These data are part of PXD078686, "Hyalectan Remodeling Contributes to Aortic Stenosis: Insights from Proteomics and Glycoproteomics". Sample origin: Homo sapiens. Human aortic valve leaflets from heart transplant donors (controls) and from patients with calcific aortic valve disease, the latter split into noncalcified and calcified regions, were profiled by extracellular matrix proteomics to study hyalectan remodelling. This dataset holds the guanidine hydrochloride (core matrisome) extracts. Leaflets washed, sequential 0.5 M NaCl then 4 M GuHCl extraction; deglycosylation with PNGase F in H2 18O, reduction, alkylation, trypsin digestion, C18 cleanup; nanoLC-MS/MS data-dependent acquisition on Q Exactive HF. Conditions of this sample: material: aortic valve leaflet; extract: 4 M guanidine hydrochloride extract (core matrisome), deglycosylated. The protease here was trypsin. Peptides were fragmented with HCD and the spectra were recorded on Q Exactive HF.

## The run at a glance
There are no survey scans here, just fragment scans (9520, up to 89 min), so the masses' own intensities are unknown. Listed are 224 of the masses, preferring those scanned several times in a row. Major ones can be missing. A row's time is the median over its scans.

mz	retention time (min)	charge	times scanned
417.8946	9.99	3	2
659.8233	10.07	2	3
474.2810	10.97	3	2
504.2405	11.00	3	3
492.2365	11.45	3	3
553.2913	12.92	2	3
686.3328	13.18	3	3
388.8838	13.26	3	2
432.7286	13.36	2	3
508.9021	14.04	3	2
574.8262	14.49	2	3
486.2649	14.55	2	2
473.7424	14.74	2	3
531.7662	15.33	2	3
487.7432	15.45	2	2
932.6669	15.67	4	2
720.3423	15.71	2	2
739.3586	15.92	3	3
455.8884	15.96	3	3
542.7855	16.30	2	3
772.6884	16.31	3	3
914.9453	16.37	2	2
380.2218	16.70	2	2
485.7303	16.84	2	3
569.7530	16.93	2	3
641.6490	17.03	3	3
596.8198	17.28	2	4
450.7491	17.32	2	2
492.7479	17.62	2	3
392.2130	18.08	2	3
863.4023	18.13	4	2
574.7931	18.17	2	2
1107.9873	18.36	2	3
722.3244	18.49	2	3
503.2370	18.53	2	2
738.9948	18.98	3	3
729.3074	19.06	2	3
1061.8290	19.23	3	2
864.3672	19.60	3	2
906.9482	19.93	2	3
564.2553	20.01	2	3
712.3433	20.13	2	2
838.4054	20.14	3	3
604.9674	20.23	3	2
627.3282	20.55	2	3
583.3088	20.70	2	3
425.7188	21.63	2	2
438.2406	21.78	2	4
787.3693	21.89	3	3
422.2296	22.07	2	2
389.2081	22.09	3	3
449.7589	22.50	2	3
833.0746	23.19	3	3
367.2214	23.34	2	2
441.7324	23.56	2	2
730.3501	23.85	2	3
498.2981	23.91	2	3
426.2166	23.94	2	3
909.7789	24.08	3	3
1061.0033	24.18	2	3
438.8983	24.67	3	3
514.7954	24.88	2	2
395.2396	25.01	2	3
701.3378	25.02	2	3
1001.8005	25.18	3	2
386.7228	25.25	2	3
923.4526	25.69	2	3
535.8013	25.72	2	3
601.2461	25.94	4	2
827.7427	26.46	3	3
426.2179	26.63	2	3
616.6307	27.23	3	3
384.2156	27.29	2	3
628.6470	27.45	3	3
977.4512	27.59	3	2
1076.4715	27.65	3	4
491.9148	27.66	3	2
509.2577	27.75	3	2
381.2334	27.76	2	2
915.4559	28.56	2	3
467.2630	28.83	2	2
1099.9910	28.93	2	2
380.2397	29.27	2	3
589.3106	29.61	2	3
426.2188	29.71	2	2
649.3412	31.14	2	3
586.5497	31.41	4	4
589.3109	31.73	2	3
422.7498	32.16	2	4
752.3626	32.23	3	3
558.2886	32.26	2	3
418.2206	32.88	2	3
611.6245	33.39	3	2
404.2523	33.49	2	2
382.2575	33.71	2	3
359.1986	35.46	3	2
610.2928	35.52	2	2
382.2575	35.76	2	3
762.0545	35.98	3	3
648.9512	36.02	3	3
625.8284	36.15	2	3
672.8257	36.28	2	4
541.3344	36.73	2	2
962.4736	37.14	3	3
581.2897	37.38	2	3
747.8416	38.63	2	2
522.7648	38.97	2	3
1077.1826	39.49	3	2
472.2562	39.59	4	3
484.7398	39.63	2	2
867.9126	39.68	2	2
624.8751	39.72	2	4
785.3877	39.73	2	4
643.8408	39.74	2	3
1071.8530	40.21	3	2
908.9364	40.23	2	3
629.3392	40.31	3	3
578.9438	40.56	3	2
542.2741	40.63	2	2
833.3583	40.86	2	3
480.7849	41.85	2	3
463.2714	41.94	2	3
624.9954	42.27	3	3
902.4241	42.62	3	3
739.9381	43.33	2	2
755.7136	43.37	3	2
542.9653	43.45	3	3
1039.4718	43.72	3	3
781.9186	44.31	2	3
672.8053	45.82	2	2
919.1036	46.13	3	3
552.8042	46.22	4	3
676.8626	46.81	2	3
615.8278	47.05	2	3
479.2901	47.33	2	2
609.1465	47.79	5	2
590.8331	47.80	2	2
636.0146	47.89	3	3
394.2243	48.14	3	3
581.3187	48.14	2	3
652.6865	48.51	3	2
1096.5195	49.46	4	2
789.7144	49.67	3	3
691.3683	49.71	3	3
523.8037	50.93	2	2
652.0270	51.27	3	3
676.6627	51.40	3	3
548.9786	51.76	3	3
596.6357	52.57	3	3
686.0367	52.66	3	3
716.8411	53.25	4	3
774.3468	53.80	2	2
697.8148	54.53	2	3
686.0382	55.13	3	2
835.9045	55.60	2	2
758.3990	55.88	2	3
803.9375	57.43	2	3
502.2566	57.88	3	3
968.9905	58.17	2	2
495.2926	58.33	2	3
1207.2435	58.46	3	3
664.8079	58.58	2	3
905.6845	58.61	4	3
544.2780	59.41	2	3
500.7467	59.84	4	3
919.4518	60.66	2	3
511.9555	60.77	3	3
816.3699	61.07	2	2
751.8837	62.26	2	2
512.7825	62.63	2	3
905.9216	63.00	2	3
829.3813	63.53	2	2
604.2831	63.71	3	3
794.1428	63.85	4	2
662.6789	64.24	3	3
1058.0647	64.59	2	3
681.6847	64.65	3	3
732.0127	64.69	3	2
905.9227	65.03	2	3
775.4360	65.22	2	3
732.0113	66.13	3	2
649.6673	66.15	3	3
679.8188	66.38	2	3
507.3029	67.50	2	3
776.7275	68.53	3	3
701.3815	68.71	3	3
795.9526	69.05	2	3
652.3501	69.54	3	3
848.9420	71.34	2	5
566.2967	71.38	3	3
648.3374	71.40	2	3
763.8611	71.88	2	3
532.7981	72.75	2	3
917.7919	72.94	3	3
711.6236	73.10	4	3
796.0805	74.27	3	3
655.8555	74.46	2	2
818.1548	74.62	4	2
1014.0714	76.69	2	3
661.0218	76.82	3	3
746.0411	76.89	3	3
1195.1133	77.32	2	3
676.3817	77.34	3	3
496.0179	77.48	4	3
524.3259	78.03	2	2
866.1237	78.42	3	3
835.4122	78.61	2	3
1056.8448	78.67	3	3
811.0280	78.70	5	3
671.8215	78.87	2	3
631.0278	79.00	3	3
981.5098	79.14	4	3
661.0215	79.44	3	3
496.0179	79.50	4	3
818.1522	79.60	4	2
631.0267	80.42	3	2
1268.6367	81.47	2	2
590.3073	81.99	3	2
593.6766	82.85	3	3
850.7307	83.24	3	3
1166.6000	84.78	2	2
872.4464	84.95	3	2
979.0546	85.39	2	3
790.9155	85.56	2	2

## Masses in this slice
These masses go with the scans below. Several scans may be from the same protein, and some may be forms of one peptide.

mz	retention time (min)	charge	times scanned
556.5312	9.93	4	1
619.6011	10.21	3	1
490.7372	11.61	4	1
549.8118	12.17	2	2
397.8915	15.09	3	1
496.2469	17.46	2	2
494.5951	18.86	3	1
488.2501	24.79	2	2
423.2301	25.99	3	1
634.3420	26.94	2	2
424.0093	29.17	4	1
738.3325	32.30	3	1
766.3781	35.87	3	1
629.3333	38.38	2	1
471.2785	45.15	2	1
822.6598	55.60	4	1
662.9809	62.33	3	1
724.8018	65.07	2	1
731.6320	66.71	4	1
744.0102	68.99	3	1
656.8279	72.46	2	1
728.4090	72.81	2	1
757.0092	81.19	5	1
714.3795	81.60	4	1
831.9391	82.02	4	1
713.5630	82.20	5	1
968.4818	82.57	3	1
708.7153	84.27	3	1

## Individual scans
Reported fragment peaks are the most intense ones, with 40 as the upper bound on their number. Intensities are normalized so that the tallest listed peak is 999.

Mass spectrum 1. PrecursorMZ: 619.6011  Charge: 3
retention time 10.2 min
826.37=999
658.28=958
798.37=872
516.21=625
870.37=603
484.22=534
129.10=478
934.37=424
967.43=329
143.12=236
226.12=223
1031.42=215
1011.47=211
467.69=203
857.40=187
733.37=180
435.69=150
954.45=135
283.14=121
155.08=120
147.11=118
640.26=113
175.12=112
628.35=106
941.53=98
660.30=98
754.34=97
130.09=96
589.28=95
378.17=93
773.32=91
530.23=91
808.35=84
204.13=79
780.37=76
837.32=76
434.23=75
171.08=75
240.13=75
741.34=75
Assignments: GP internal (155.08) | y1 (175.12) | AGP internal (226.12) | b7++ (378.17) | y7-CH4SO++ (435.69) | y7++ (467.69) | y8-CH4SO++ (484.22) | y8++ (516.21) | b6-H2O (640.26) | b6 (658.28) | y6-CH4SO (773.32) | a8 (798.37) | b8-H2O (808.35) | b8 (826.37) | y6 (837.32) | y7-CH4SO (870.37) | y7 (934.37) | y8-CH4SO (967.43) | y8 (1031.42)
Potential peptides:
* ERDEAGPAPPC[Carbamidomethyl]MM[Oxidation]HSR, probability 0.55
* ERDEAGPAPPC[Carbamidomethyl]M[Oxidation]MHSR, probability 0.30
Too few site-determining ions to place the modification firmly.

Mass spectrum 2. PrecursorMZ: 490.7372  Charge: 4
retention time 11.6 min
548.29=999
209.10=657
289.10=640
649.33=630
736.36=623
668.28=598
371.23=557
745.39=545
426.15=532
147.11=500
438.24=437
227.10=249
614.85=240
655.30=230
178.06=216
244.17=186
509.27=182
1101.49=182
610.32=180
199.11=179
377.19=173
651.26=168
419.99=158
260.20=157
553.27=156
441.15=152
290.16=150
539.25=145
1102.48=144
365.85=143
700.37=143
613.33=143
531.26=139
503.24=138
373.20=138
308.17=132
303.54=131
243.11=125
Assignments: y1 (147.11) | PE-CO internal (199.11) | PE internal (227.10) | y2 (260.20) | b2 (289.10) | y3-NH3 (371.23) | b3 (426.15) | y4-NH3 (531.26) | b4 (539.25) | y4 (548.29) | y5 (649.33) | b5-NH3 (651.26) | b5 (668.28) | y6 (736.36)
Potential peptides:
* C[Carbamidomethyl]QHLEKPETTSTC[Carbamidomethyl]QLK, probability 0.99

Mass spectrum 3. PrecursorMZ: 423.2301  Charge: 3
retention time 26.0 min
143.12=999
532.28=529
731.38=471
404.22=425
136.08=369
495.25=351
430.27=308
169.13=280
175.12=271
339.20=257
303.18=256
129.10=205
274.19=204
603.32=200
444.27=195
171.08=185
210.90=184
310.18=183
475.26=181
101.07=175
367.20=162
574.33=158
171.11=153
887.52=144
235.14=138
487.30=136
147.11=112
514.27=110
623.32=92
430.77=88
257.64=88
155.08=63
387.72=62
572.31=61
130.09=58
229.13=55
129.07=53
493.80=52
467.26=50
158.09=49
Assignments: a1 (101.07) | y1-NH3 (158.09) | y1 (175.12) | b3 (339.20) | y5 (603.32)
Potential peptides:
* QLPPSAATVNNR, probability 0.70
* something else, probability 0.30

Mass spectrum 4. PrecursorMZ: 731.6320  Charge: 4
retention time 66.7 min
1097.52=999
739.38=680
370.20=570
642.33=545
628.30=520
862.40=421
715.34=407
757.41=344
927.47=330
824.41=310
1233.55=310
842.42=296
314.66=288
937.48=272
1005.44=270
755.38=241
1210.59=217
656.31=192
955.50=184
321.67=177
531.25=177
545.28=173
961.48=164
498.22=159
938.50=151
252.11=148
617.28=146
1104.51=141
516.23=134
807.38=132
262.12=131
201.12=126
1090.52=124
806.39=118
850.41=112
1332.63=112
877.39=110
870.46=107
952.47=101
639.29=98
Assignments: SI internal (201.12) | HN internal (252.11) | y7++ (321.67) | y8++ (370.20) | y6 (545.28) | b5-NH3 (639.29) | y7 (642.33) | b5 (656.31) | y8 (739.38) | b6 (755.38) | b7-H2O (824.41) | b7 (842.42) | y18++ (927.47) | b8-H2O (937.48) | b8 (955.50) | y11 (1097.52) | y12 (1210.59)
Potential peptides:
* QYHNLVSIIN[Deamidated]GETLKLPC[Carbamidomethyl]TPPGAGQGR via the M+2 peak, probability 0.85
* something else, probability 0.15

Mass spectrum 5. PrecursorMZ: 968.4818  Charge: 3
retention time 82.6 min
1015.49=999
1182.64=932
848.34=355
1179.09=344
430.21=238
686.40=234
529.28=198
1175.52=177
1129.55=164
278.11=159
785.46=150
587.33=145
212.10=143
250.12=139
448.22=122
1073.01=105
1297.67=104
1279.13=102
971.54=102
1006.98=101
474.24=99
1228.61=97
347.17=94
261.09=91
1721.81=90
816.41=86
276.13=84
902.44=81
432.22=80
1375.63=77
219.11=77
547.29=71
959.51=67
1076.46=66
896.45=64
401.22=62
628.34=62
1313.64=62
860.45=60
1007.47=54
Assignments: PN internal (212.10) | b2 (219.11) | FQ internal (276.13) | b3 (347.17) | b4-H2O (430.21) | b4 (448.22) | y4 (474.24) | b5-H2O (529.28) | b5 (547.29) | y5 (587.33) | b6-H2O (628.34) | y6 (686.40) | y7 (785.46) | y16++ (902.44) | y8 (971.54) | y18-NH3++ (1006.98) | y18++ (1015.49) | y19++ (1073.01) | y20++ (1129.55) | y21++ (1179.09) | y10 (1182.64) | y22++ (1228.61) | y23++ (1279.13) | y11 (1297.67) | b16 (1721.81)
Potential peptides:
* AFQTVVLDPEGDAQIDPNWVVLNQGR with a sodium ion in place of a proton (+21.982 Da) (unlocalised), probability 0.90

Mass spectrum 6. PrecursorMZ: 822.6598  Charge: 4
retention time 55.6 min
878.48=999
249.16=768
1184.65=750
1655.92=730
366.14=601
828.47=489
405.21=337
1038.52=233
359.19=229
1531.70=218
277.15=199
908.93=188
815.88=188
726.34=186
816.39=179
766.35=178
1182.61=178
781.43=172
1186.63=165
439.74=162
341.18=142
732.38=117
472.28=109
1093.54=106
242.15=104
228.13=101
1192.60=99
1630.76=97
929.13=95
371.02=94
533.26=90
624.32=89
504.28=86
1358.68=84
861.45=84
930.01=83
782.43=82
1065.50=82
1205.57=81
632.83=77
Assignments: QV internal (228.13) | IQ internal (242.15) | a2 (249.16) | b2 (277.15) | b3 (405.21) | y8++ (439.74) | b4 (504.28) | y14++ (766.35) | y7 (781.43) | y15++ (815.88) | y8-NH3 (861.45) | y8 (878.48) | y17++ (908.93) | y9 (1038.52) | b21++ (1205.57) | b11 (1358.68) | y14 (1531.70) | y15 (1630.76)
Potential peptides:
* YIQVVYLHNNNISVVGSSDFC[Carbamidomethyl]PPGHNTKK, probability 0.90

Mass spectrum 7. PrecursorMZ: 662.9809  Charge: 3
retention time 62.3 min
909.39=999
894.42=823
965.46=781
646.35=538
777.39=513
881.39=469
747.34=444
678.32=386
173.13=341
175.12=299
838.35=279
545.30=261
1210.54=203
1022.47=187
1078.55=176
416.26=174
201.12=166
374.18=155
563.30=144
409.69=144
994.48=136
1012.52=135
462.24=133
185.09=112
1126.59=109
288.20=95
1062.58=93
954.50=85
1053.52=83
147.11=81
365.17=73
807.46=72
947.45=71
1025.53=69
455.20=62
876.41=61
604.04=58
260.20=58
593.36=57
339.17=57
Assignments: y1 (175.12) | y2 (288.20) | y3 (416.26) | b8++ (455.20) | b4 (462.24) | y4 (545.30) | b5 (563.30) | y5 (646.35) | b6 (678.32) | y6 (777.39) | b7 (838.35) | a8 (881.39) | b8 (909.39) | a9 (994.48) | b9 (1022.47)
Potential peptides:
* RGTFTDC[Carbamidomethyl]ALAN[Deamidated]MTEQIR via the M+2 peak, probability 0.85
* something else, probability 0.15

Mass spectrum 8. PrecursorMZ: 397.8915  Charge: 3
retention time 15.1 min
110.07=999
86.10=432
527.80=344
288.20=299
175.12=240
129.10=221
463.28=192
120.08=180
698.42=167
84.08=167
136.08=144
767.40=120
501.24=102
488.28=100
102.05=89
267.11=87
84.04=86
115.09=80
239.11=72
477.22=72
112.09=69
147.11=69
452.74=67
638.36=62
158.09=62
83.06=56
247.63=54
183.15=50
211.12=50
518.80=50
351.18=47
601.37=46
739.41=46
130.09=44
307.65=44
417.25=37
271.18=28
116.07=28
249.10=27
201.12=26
Assignments: immonium E-H2O (84.04) | immonium L/I (86.10) | immonium E (102.05) | immonium H (110.07) | immonium R-NH3 (112.09) | y1-NH3 (158.09) | y1 (175.12) | a2 (239.11) | b4++ (247.63) | b2-H2O (249.10) | b2 (267.11) | y2-NH3 (271.18) | y2 (288.20) | y3 (417.25) | b8++ (452.74) | y8++ (463.28) | b4-NH3 (477.22) | y4 (488.28) | y9-H2O++ (518.80) | y9++ (527.80) | y5 (601.37) | y6 (698.42)
Potential peptides:
* HEARPLAELR, probability 0.99

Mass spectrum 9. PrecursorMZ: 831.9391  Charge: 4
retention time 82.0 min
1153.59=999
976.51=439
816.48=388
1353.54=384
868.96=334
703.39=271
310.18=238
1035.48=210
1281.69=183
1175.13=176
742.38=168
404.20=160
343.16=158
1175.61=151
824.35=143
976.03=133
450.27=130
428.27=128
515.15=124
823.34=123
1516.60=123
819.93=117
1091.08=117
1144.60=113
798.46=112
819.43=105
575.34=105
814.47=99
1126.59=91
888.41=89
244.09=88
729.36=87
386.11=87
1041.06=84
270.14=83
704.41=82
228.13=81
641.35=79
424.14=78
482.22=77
Assignments: NL internal (228.13) | EN internal (244.09) | PAT internal (270.14) | VEN internal (343.16) | b3 (428.27) | y4 (450.27) | b4 (575.34) | y11++ (641.35) | b5 (703.39) | b12-H2O++ (729.36) | y6 (742.38) | b6-H2O (798.46) | b6 (816.48) | y14++ (819.43) | y14++ iso1 (819.93) | y15++ (868.96) | y17++ (976.03) | b7 (976.51) | y19++ (1091.08) | y20++ (1126.59) | b9 (1144.60) | y10 (1153.59) | y21++ (1175.13) | y11 (1281.69)
Potential peptides:
* KWIFQIC[Carbamidomethyl]PATETIVENLKPNTVYEFGVK, probability 0.99

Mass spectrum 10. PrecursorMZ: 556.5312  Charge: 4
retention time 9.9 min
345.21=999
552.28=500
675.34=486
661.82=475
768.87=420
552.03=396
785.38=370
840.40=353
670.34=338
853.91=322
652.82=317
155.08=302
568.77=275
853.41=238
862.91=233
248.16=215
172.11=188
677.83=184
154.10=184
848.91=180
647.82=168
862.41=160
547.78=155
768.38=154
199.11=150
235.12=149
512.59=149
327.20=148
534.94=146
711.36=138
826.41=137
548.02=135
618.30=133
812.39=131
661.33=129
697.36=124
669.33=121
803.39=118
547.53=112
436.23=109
Assignments: a2 (172.11) | y2 (248.16) | y3-H2O (327.20) | y3 (345.21) | b4-NH3 (436.23) | b13++ (669.33) | y7 (785.38) | b9-H2O (862.41)
Potential peptides:
* QAPRPSGADRN[Deamidated]VSVDSTHPTK via the M+2 peak, probability 0.80
* Q[Deamidated]APRPSGADRNVSVDSTHPTK via the M+2 peak, probability 0.05

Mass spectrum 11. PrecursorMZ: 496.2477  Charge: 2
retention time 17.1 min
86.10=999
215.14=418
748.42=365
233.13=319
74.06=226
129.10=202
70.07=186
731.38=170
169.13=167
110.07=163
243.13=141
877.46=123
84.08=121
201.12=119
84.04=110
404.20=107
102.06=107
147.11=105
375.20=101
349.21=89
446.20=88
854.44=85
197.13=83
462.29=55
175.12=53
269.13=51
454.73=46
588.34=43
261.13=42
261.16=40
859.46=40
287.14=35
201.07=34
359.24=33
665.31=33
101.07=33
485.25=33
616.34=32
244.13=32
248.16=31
Assignments: immonium Q-NH3 (84.04) | immonium K-NH3 (84.08) | immonium L/I (86.10) | immonium Q (101.07) | y1-H2O (129.10) | y1 (147.11) | b2-CH4SO (197.13) | a2 (233.13) | y2-NH3 (244.13) | b2 (261.13) | y2 (261.16) | y3 (375.20) | y4-H2O (485.25) | y5 (616.34) | y6 (731.38)
Potential peptides:
* M[Oxidation]LDLQNNK, probability 0.99

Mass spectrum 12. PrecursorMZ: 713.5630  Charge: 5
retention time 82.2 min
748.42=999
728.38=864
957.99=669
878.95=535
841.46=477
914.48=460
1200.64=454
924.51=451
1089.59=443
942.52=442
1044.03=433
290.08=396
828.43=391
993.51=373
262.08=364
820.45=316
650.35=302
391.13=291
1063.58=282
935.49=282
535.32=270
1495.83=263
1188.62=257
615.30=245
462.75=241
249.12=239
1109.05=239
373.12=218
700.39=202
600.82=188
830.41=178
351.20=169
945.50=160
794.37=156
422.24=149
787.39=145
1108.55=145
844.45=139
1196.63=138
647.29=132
Assignments: TF internal (249.12) | TC[Carbamidomethyl] internal (262.08) | C[Carbamidomethyl]E internal (290.08) | y3 (351.20) | C[Carbamidomethyl]ET-H2O internal (373.12) | C[Carbamidomethyl]ET internal (391.13) | y4 (422.24) | b8-H2O++ (462.75) | y5 (535.32) | y11++ (600.82) | b5 (615.30) | y6 (650.35) | a6 (700.39) | b6 (728.38) | y14++ (748.42) | y8 (820.45) | y15++ (828.43) | b7 (841.46) | y16++ (878.95) | y17++ (914.48) | b8-H2O (924.51) | y9 (935.49) | b8 (942.52) | y18++ (957.99) | y19++ (993.51) | y20++ (1044.03) | y10 (1063.58) | b9 (1089.59) | y21++ (1108.55) | y21++ iso1 (1109.05) | y11 (1200.64) | y14 (1495.83)
Potential peptides:
* KIEDELITFVC[Carbamidomethyl]ETASATC[Carbamidomethyl]PVVHKDGIDLAGFK, probability 0.99

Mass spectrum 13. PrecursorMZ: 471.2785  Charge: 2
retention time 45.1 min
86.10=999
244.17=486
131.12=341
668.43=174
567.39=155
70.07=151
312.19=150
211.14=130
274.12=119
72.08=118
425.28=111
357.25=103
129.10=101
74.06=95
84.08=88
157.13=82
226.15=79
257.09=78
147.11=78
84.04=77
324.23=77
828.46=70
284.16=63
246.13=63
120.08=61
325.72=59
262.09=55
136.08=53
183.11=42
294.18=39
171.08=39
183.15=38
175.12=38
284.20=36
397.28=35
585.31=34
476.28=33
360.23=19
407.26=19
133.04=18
Assignments: immonium P (70.07) | immonium T (74.06) | immonium K-NH3 (84.08) | immonium L/I (86.10) | y1-H2O (129.10) | immonium C(cam) (133.04) | y1 (147.11) | PL-CO internal (183.15) | PL internal (211.14) | y2-H2O (226.15) | y2 (244.17) | a2 (246.13) | C[Carbamidomethyl]T internal (262.09) | b2 (274.12) | y5++ (284.20) | TPL-H2O internal (294.18) | TPL internal (312.19) | PLL internal (324.23) | y6-H2O++ (325.72) | y3 (357.25) | TPLL internal (425.28) | y5 (567.39) | b5 (585.31) | y6 (668.43) | y7 (828.46)
Potential peptides:
* LC[Carbamidomethyl]TPLLPK, probability 0.99

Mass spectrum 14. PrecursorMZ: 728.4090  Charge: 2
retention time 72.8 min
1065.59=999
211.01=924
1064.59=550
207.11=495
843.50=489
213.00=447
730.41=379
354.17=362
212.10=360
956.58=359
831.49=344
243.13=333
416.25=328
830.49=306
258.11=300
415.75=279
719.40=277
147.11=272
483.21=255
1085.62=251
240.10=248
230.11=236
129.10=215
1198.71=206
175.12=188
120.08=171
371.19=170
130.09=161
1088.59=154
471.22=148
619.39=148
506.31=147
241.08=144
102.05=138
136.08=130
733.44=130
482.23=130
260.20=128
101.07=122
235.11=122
Assignments: a1 (101.07) | immonium E (102.05) | y1-H2O (129.10) | y1-NH3 (130.09) | y1 (147.11) | a2 (230.11) | b2-H2O (240.10) | b2-NH3 (241.08) | b2 (258.11) | y2 (260.20) | b3-NH3 (354.17) | b3 (371.19) | LNNE internal (471.22) | b4-H2O (482.23) | b4-NH3 (483.21) | parent-H2O++ (719.40) | y6 (730.41) | y7 (843.50) | y8 (956.58) | y9 (1085.62) | y10 (1198.71)
Potential peptides:
* QELELLNNELLK, probability 0.99

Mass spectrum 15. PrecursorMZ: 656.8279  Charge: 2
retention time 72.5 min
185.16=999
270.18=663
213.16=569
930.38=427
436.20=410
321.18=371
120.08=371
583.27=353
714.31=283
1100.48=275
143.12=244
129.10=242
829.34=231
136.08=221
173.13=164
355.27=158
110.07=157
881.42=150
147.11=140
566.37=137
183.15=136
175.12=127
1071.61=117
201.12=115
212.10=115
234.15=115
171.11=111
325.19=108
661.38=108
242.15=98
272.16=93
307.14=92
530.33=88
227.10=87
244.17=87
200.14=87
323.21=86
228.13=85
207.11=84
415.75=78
Assignments: immonium F (120.08) | y1-H2O (129.10) | LG-CO internal (143.12) | y1 (147.11) | LG internal (171.11) | a2 (185.16) | b2 (213.16) | y2 (234.15) | b3 (270.18) | GIT internal (272.16) | y3 (321.18) | y4 (436.20) | y5 (583.27) | y6 (714.31) | y7 (829.34) | y10 (1100.48)
Potential peptides:
* VLGITDMFDSSK, probability 0.99

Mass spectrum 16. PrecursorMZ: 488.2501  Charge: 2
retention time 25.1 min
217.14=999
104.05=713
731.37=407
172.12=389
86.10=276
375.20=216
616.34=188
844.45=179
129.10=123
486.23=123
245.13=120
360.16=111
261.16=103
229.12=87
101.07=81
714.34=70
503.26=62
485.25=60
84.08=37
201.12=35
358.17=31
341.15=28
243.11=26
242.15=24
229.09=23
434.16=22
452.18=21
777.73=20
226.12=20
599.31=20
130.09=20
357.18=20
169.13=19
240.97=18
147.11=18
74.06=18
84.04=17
Relative to scan 11, this peptide measures about 16.00 Da lighter. Shared peaks include that scan's y1, y2, y3, y5 and y6. Shifted by that mass: scan 11's b2 to 245.13.
Assignments: immonium Q-NH3 (84.04) | immonium K-NH3 (84.08) | immonium L/I (86.10) | immonium Q (101.07) | immonium M (104.05) | y1-H2O (129.10) | y1-NH3 (130.09) | y1 (147.11) | LD-CO internal (201.12) | a2 (217.14) | NN internal (229.09) | LD internal (229.12) | LQ internal (242.15) | QN internal (243.11) | b2 (245.13) | y2 (261.16) | y6-H2O++ (357.18) | y3-NH3 (358.17) | b3 (360.16) | y3 (375.20) | y4-H2O (485.25) | y4-NH3 (486.23) | y4 (503.26) | y5 (616.34) | y6-NH3 (714.34) | y6 (731.37) | y7 (844.45)
Potential peptides:
* MLDLQNNK, probability 0.99

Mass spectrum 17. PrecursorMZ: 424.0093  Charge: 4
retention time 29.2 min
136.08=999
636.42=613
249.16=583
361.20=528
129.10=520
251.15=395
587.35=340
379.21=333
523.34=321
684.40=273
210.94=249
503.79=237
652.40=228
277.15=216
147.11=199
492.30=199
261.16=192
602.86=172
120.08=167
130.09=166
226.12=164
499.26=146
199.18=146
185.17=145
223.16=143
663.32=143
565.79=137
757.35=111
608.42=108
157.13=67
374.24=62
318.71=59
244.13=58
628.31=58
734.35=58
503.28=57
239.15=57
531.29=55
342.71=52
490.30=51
Assignments: y1-H2O (129.10) | y1-NH3 (130.09) | immonium Y (136.08) | y1 (147.11) | a2 (249.16) | y7+++ (261.16) | b2 (277.15) | y6++ (342.71) | y4 (490.30) | y5 (587.35) | y11++ (602.86) | y12++ (652.40) | y6 (684.40)
Potential peptides:
* YLIVVRPAPPPSQKK, probability 0.99

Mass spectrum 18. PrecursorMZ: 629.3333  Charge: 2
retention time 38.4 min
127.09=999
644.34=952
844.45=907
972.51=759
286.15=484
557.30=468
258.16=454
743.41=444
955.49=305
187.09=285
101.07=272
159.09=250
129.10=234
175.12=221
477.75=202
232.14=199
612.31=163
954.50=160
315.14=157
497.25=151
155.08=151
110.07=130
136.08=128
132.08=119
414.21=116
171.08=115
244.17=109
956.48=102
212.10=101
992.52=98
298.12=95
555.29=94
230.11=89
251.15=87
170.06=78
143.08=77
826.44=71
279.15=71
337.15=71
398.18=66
Assignments: immonium Q (101.07) | immonium W (159.09) | y1 (175.12) | QT-H2O internal (212.10) | QT internal (230.11) | y2 (232.14) | a2 (258.16) | y5++ (279.15) | b2 (286.15) | WQ internal (315.14) | b3 (414.21) | y9-H2O++ (477.75) | b4-H2O (497.25) | y5 (557.30) | y6 (644.34) | y7 (743.41) | y8-H2O (826.44) | y8 (844.45) | y9-H2O (954.50) | y9-NH3 (955.49) | y9 (972.51)
Potential peptides:
* VWQTVSPVEGR, probability 0.99

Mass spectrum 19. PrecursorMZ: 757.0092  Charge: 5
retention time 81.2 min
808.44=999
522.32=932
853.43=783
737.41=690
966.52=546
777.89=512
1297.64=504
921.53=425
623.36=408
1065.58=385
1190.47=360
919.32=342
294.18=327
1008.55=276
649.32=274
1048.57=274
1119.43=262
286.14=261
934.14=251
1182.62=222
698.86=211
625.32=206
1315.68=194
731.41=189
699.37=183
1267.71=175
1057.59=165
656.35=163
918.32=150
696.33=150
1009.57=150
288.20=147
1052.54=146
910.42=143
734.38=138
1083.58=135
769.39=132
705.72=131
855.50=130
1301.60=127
Assignments: b3 (286.14) | y2 (288.20) | y4 (522.32) | y5 (623.36) | y6 (737.41) | y7 (808.44) | b9 (855.50) | y8 (921.53) | y9 (1008.55) | b21++ (1057.59) | y10 (1065.58) | b11 (1083.58) | b13 (1267.71)
Potential peptides:
* VDAASLKGLNNLAKLGLSFNSISAVDN[Deamidated]GSLANTPHLR via the M+2 peak, probability 0.80
* VDAASLKGLNNLAKLGLSFNSISAVDNGSLANTPHLR via the M+3 peak, probability 0.05
Deamidation and a 13C precursor both add about 1 Da.

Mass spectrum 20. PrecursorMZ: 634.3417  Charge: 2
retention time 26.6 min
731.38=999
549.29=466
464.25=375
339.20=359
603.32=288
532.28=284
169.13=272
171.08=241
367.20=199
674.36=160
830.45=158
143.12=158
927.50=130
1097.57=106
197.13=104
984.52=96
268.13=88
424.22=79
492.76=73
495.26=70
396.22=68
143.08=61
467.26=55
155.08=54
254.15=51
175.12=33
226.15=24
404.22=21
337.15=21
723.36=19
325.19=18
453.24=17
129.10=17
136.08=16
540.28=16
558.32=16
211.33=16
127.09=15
Assignments: y1 (175.12) | b3 (339.20) | y5 (603.32) | y6 (674.36)
Potential peptides:
* QLPPSAATVNNR, probability 0.90

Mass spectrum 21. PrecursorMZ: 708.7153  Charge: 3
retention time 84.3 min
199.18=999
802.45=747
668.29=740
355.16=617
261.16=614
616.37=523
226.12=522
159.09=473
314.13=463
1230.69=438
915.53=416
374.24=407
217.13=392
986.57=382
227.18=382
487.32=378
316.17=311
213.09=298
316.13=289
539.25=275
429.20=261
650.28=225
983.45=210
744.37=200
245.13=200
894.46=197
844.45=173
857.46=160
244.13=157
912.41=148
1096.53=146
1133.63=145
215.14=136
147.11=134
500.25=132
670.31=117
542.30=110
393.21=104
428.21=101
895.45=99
Assignments: y1 (147.11) | immonium W (159.09) | a2 (199.18) | PD internal (213.09) | PF-CO internal (217.13) | PQ internal (226.12) | b2 (227.18) | y2-NH3 (244.13) | PF internal (245.13) | y2 (261.16) | PDT internal (314.13) | WE internal (316.13) | PFA internal (316.17) | PQE internal (355.16) | y3 (374.24) | y6-NH3++ (393.21) | y4 (487.32) | ALWE internal (500.25) | PDTPQ internal (539.25) | LWEI internal (542.30) | y5 (616.37) | PDTPQE internal (668.29) | PQEPFA internal (670.31) | PFALWE internal (744.37) | y6 (802.45) | b8 (894.46) | y7 (915.53) | y8 (986.57) | y9 (1133.63) | y10 (1230.69)
Potential peptides:
* ILPDTPQEPFALWEILNK, probability 0.99

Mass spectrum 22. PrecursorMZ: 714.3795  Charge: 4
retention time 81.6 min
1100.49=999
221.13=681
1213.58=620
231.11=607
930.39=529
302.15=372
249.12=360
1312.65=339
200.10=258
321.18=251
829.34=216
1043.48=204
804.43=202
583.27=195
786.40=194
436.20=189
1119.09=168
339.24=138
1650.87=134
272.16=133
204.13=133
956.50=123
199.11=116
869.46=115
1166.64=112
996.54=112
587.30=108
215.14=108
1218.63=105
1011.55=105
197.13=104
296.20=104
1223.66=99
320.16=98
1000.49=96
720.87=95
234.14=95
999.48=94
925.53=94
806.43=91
Compared with scan 15, this peptide measures about 1541.85 Da heavier. The peaks in common include that scan's y2, y3, y4, y5, y7 and y10.
Assignments: IT-H2O internal (197.13) | AQ internal (200.10) | IT internal (215.14) | a2 (221.13) | b2-H2O (231.11) | y2 (234.14) | b2 (249.12) | TAV internal (272.16) | b3-H2O (302.15) | b3 (320.16) | y3 (321.18) | PLK internal (339.24) | y4 (436.20) | y5 (583.27) | y13++ (720.87) | y7 (829.34) | y24+++ (869.46) | y8 (930.39) | y9 (1043.48) | y10 (1100.49) | y20++ (1119.09) | y11 (1213.58) | y22++ (1218.63) | y12 (1312.65) | y15 (1650.87)
Potential peptides:
* FTAVAQTDLKEPLKVLGITDMFDSSK, probability 0.99

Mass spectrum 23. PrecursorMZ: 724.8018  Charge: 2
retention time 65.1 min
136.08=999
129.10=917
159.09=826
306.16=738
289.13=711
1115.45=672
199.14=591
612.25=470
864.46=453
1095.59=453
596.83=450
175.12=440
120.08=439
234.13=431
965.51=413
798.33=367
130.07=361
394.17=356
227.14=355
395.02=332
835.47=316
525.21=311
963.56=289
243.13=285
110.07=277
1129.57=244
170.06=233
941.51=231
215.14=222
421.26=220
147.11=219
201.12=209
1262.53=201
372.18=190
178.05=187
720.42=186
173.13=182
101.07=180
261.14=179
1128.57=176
Assignments: immonium F (120.08) | y1-H2O (129.10) | y1 (147.11) | immonium W (159.09) | a2 (306.16) | y3 (394.17) | y4 (525.21) | y5 (612.25) | y6 (798.33) | y9 (1115.45) | y10 (1262.53)
Potential peptides:
* WFSTEWSMC[Carbamidomethyl]SK, probability 0.99
Likely interfering peptide: KMKPLDGSALYTGSALDFVR [z=3] - y1 (175.12) | y3 (421.26) | y8 (864.46) | y9 (965.51) | y10 (1128.57)

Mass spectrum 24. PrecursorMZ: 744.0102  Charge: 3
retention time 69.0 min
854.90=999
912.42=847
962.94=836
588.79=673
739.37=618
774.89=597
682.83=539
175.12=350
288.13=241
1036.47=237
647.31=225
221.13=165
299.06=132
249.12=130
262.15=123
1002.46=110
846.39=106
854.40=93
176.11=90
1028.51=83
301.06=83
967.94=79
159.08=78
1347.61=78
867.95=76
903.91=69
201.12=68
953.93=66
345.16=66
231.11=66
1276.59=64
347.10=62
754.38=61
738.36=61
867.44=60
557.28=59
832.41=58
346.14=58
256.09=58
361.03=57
Assignments: b2 (159.08) | y1 (175.12) | b3-H2O (288.13) | y4-NH3 (557.28) | y9++ (588.79) | y12++ (738.36) | y8-NH3 (1028.51)
Potential peptides:
* GTFTDC[Carbamidomethyl]ALAN[Deamidated]MTEQIRQDR via the M+2 peak, probability 0.60
* something else, probability 0.40

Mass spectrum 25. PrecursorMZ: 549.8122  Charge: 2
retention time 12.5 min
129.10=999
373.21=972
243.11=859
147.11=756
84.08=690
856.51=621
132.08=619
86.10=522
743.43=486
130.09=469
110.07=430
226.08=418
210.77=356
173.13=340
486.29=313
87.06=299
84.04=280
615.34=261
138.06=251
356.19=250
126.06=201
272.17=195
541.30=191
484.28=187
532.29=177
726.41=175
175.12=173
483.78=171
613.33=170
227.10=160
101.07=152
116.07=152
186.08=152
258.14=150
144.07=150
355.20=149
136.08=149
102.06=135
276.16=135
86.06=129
Assignments: immonium E-H2O (84.04) | immonium K-NH3 (84.08) | immonium L/I (86.10) | a1 (87.06) | immonium Q (101.07) | immonium E (102.06) | y1-H2O (129.10) | y1-NH3 (130.09) | y1 (147.11) | b2-NH3 (226.08) | PE internal (227.10) | b2 (243.11) | y2-H2O (258.14) | y2 (276.16) | y3-H2O (355.20) | b3 (356.19) | y3 (373.21) | y8-H2O++ (483.78) | b4 (484.28) | y4 (486.29) | parent-NH3++ (541.30) | b5 (613.33) | y5 (615.34) | b6 (726.41) | y6 (743.43) | y7 (856.51)
Potential peptides:
* NQLKELPEK, probability 0.99

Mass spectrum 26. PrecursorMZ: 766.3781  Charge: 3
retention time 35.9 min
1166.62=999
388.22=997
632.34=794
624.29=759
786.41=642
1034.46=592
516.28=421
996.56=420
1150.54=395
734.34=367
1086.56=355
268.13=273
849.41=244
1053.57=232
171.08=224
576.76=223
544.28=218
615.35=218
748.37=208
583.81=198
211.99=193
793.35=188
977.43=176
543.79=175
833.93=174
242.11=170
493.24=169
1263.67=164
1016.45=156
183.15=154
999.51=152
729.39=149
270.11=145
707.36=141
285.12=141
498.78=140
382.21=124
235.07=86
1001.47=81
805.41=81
Assignments: no ion series assigned
Potential peptides: unidentified

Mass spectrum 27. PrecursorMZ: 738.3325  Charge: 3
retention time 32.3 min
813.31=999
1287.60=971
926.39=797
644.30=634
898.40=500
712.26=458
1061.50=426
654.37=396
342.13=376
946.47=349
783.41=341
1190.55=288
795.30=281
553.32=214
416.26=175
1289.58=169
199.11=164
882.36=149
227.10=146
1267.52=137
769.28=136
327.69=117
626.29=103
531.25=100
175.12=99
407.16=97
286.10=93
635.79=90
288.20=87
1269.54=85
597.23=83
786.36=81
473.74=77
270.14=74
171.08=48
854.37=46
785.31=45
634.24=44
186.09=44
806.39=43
Assignments: y1 (175.12) | PE-CO internal (199.11) | PE internal (227.10) | y2 (288.20) | y5++ (327.69) | PED internal (342.13) | y3 (416.26) | y7++ (473.74) | y8++ (531.25) | y4 (553.32) | PEDYE internal (634.24) | y10-NH3++ (635.79) | y10++ (644.30) | y5 (654.37) | y6 (783.41) | y7 (946.47) | y8 (1061.50) | y9 (1190.55) | y10 (1287.60)
Potential peptides:
* YRC[Carbamidomethyl]N[Deamidated]DTIPEDYETHQLR via the M+2 peak, probability 0.80
* YRC[Carbamidomethyl]NDTIPEDYETHQLR via the M+3 peak, probability 0.05
Deamidation and a 13C precursor both add about 1 Da.

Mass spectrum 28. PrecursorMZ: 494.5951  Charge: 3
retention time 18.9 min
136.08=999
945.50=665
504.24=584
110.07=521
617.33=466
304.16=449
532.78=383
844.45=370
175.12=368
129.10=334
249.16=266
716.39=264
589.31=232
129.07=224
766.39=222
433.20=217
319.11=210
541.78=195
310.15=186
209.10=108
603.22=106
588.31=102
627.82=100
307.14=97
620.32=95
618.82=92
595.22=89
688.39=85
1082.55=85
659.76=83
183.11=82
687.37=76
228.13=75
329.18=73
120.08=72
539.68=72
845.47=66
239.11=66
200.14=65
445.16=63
Assignments: immonium H (110.07) | b2 (129.07) | y1 (175.12) | a3 (200.14) | AH internal (209.10) | b3 (228.13) | HT internal (239.11) | y2 (304.16) | TAH internal (310.15) | b4 (329.18) | y3 (433.20) | y4 (504.24) | y9-H2O++ (532.78) | y9++ (541.78) | y5 (617.33) | y11-H2O++ (618.82) | b7-H2O (620.32) | y11++ (627.82) | y6 (716.39) | b8 (766.39) | y7 (844.45) | y8 (945.50) | y9 (1082.55)
Potential peptides:
* AGVTAHTQVLAEER, probability 0.99

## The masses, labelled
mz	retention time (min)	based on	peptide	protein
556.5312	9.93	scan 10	QAPRPSGADRN[Deamidated]VSVDSTHPTK via the M+2 peak (uncertain)	ABI3BP
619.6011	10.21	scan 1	ERDEAGPAPPC[Carbamidomethyl]MM[Oxidation]HSR (site uncertain)	TINAGL1
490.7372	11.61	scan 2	C[Carbamidomethyl]QHLEKPETTSTC[Carbamidomethyl]QLK	THSD4
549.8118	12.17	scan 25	NQLKELPEK	DCN
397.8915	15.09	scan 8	HEARPLAELR	PML
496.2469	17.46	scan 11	M[Oxidation]LDLQNNK	ASPN
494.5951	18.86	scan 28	AGVTAHTQVLAEER	SEMA3B
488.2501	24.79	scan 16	MLDLQNNK	ASPN
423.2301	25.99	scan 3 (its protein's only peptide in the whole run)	QLPPSAATVNNR (uncertain)	SPATA20, if the peptide is right (rests on one peptide)
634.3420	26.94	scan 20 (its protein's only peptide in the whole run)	QLPPSAATVNNR	SPATA20 (rests on one peptide)
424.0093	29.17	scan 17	YLIVVRPAPPPSQKK	ABI3BP
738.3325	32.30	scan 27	YRC[Carbamidomethyl]N[Deamidated]DTIPEDYETHQLR via the M+2 peak (uncertain)	COMP
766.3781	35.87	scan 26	unknown	-
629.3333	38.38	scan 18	VWQTVSPVEGR	MXRA5
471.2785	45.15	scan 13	LC[Carbamidomethyl]TPLLPK	CFP
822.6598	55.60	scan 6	YIQVVYLHNNNISVVGSSDFC[Carbamidomethyl]PPGHNTKK	DCN
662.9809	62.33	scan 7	RGTFTDC[Carbamidomethyl]ALAN[Deamidated]MTEQIR via the M+2 peak	COL6A2
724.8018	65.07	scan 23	WFSTEWSMC[Carbamidomethyl]SK	THSD4
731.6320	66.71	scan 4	QYHNLVSIIN[Deamidated]GETLKLPC[Carbamidomethyl]TPPGAGQGR via the M+2 peak	MXRA5
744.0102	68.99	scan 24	GTFTDC[Carbamidomethyl]ALAN[Deamidated]MTEQIRQDR via the M+2 peak (uncertain)	COL6A2, if the peptide is right
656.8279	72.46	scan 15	VLGITDMFDSSK	SERPINE2
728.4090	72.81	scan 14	QELELLNNELLK	ANGPTL2
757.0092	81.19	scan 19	VDAASLKGLNNLAKLGLSFNSISAVDN[Deamidated]GSLANTPHLR via the M+2 peak (uncertain)	DCN
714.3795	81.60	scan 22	FTAVAQTDLKEPLKVLGITDMFDSSK	SERPINE2
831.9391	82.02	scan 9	KWIFQIC[Carbamidomethyl]PATETIVENLKPNTVYEFGVK	ABI3BP
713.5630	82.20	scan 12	KIEDELITFVC[Carbamidomethyl]ETASATC[Carbamidomethyl]PVVHKDGIDLAGFK	COL14A1
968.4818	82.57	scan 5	AFQTVVLDPEGDAQIDPNWVVLNQGR, carrying a sodium ion in place of a proton (+21.982 Da) at an undetermined site	COMP
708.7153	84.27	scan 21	ILPDTPQEPFALWEILNK	COL14A1

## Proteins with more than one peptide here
- Scans 2 and 23: 2 peptides of Thrombospondin type-1 domain-containing protein 4 (THSD4, Q6ZMP0). These scans cover residues 719-734 and 916-926 of its 1018 residues.
- Scans 4 and 18: 2 peptides of Matrix-remodeling-associated protein 5 (MXRA5, Q9NR99). These scans cover residues 1991-2001 and 2642-2668 of its 2828 residues.
- Scans 5 and 27: 2 peptides of Cartilage oligomeric matrix protein (COMP, P49747). These scans cover residues 533-558 and 739-755 of its 757 residues.
- Scans 6, 19 and 25: 3 peptides of Decorin (DCN, P07585). These scans cover residues 139-147, 236-272 and 293-321 of its 359 residues.
- Scans 9, 10 and 17: 3 peptides of Target of Nesh-SH3 (ABI3BP, Q7Z7G0). These scans cover residues 92-106, 168-195 and 673-693 of its 1068 residues.
- Scans 12 and 21: 2 peptides of Collagen alpha-1(XIV) chain (COL14A1, Q05707). These scans cover residues 1200-1231 and 1294-1311 of its 1796 residues.
- Scans 15 and 22: 2 peptides of Glia-derived nexin (SERPINE2, P07093). These scans cover residues 296-321 of its 398 residues.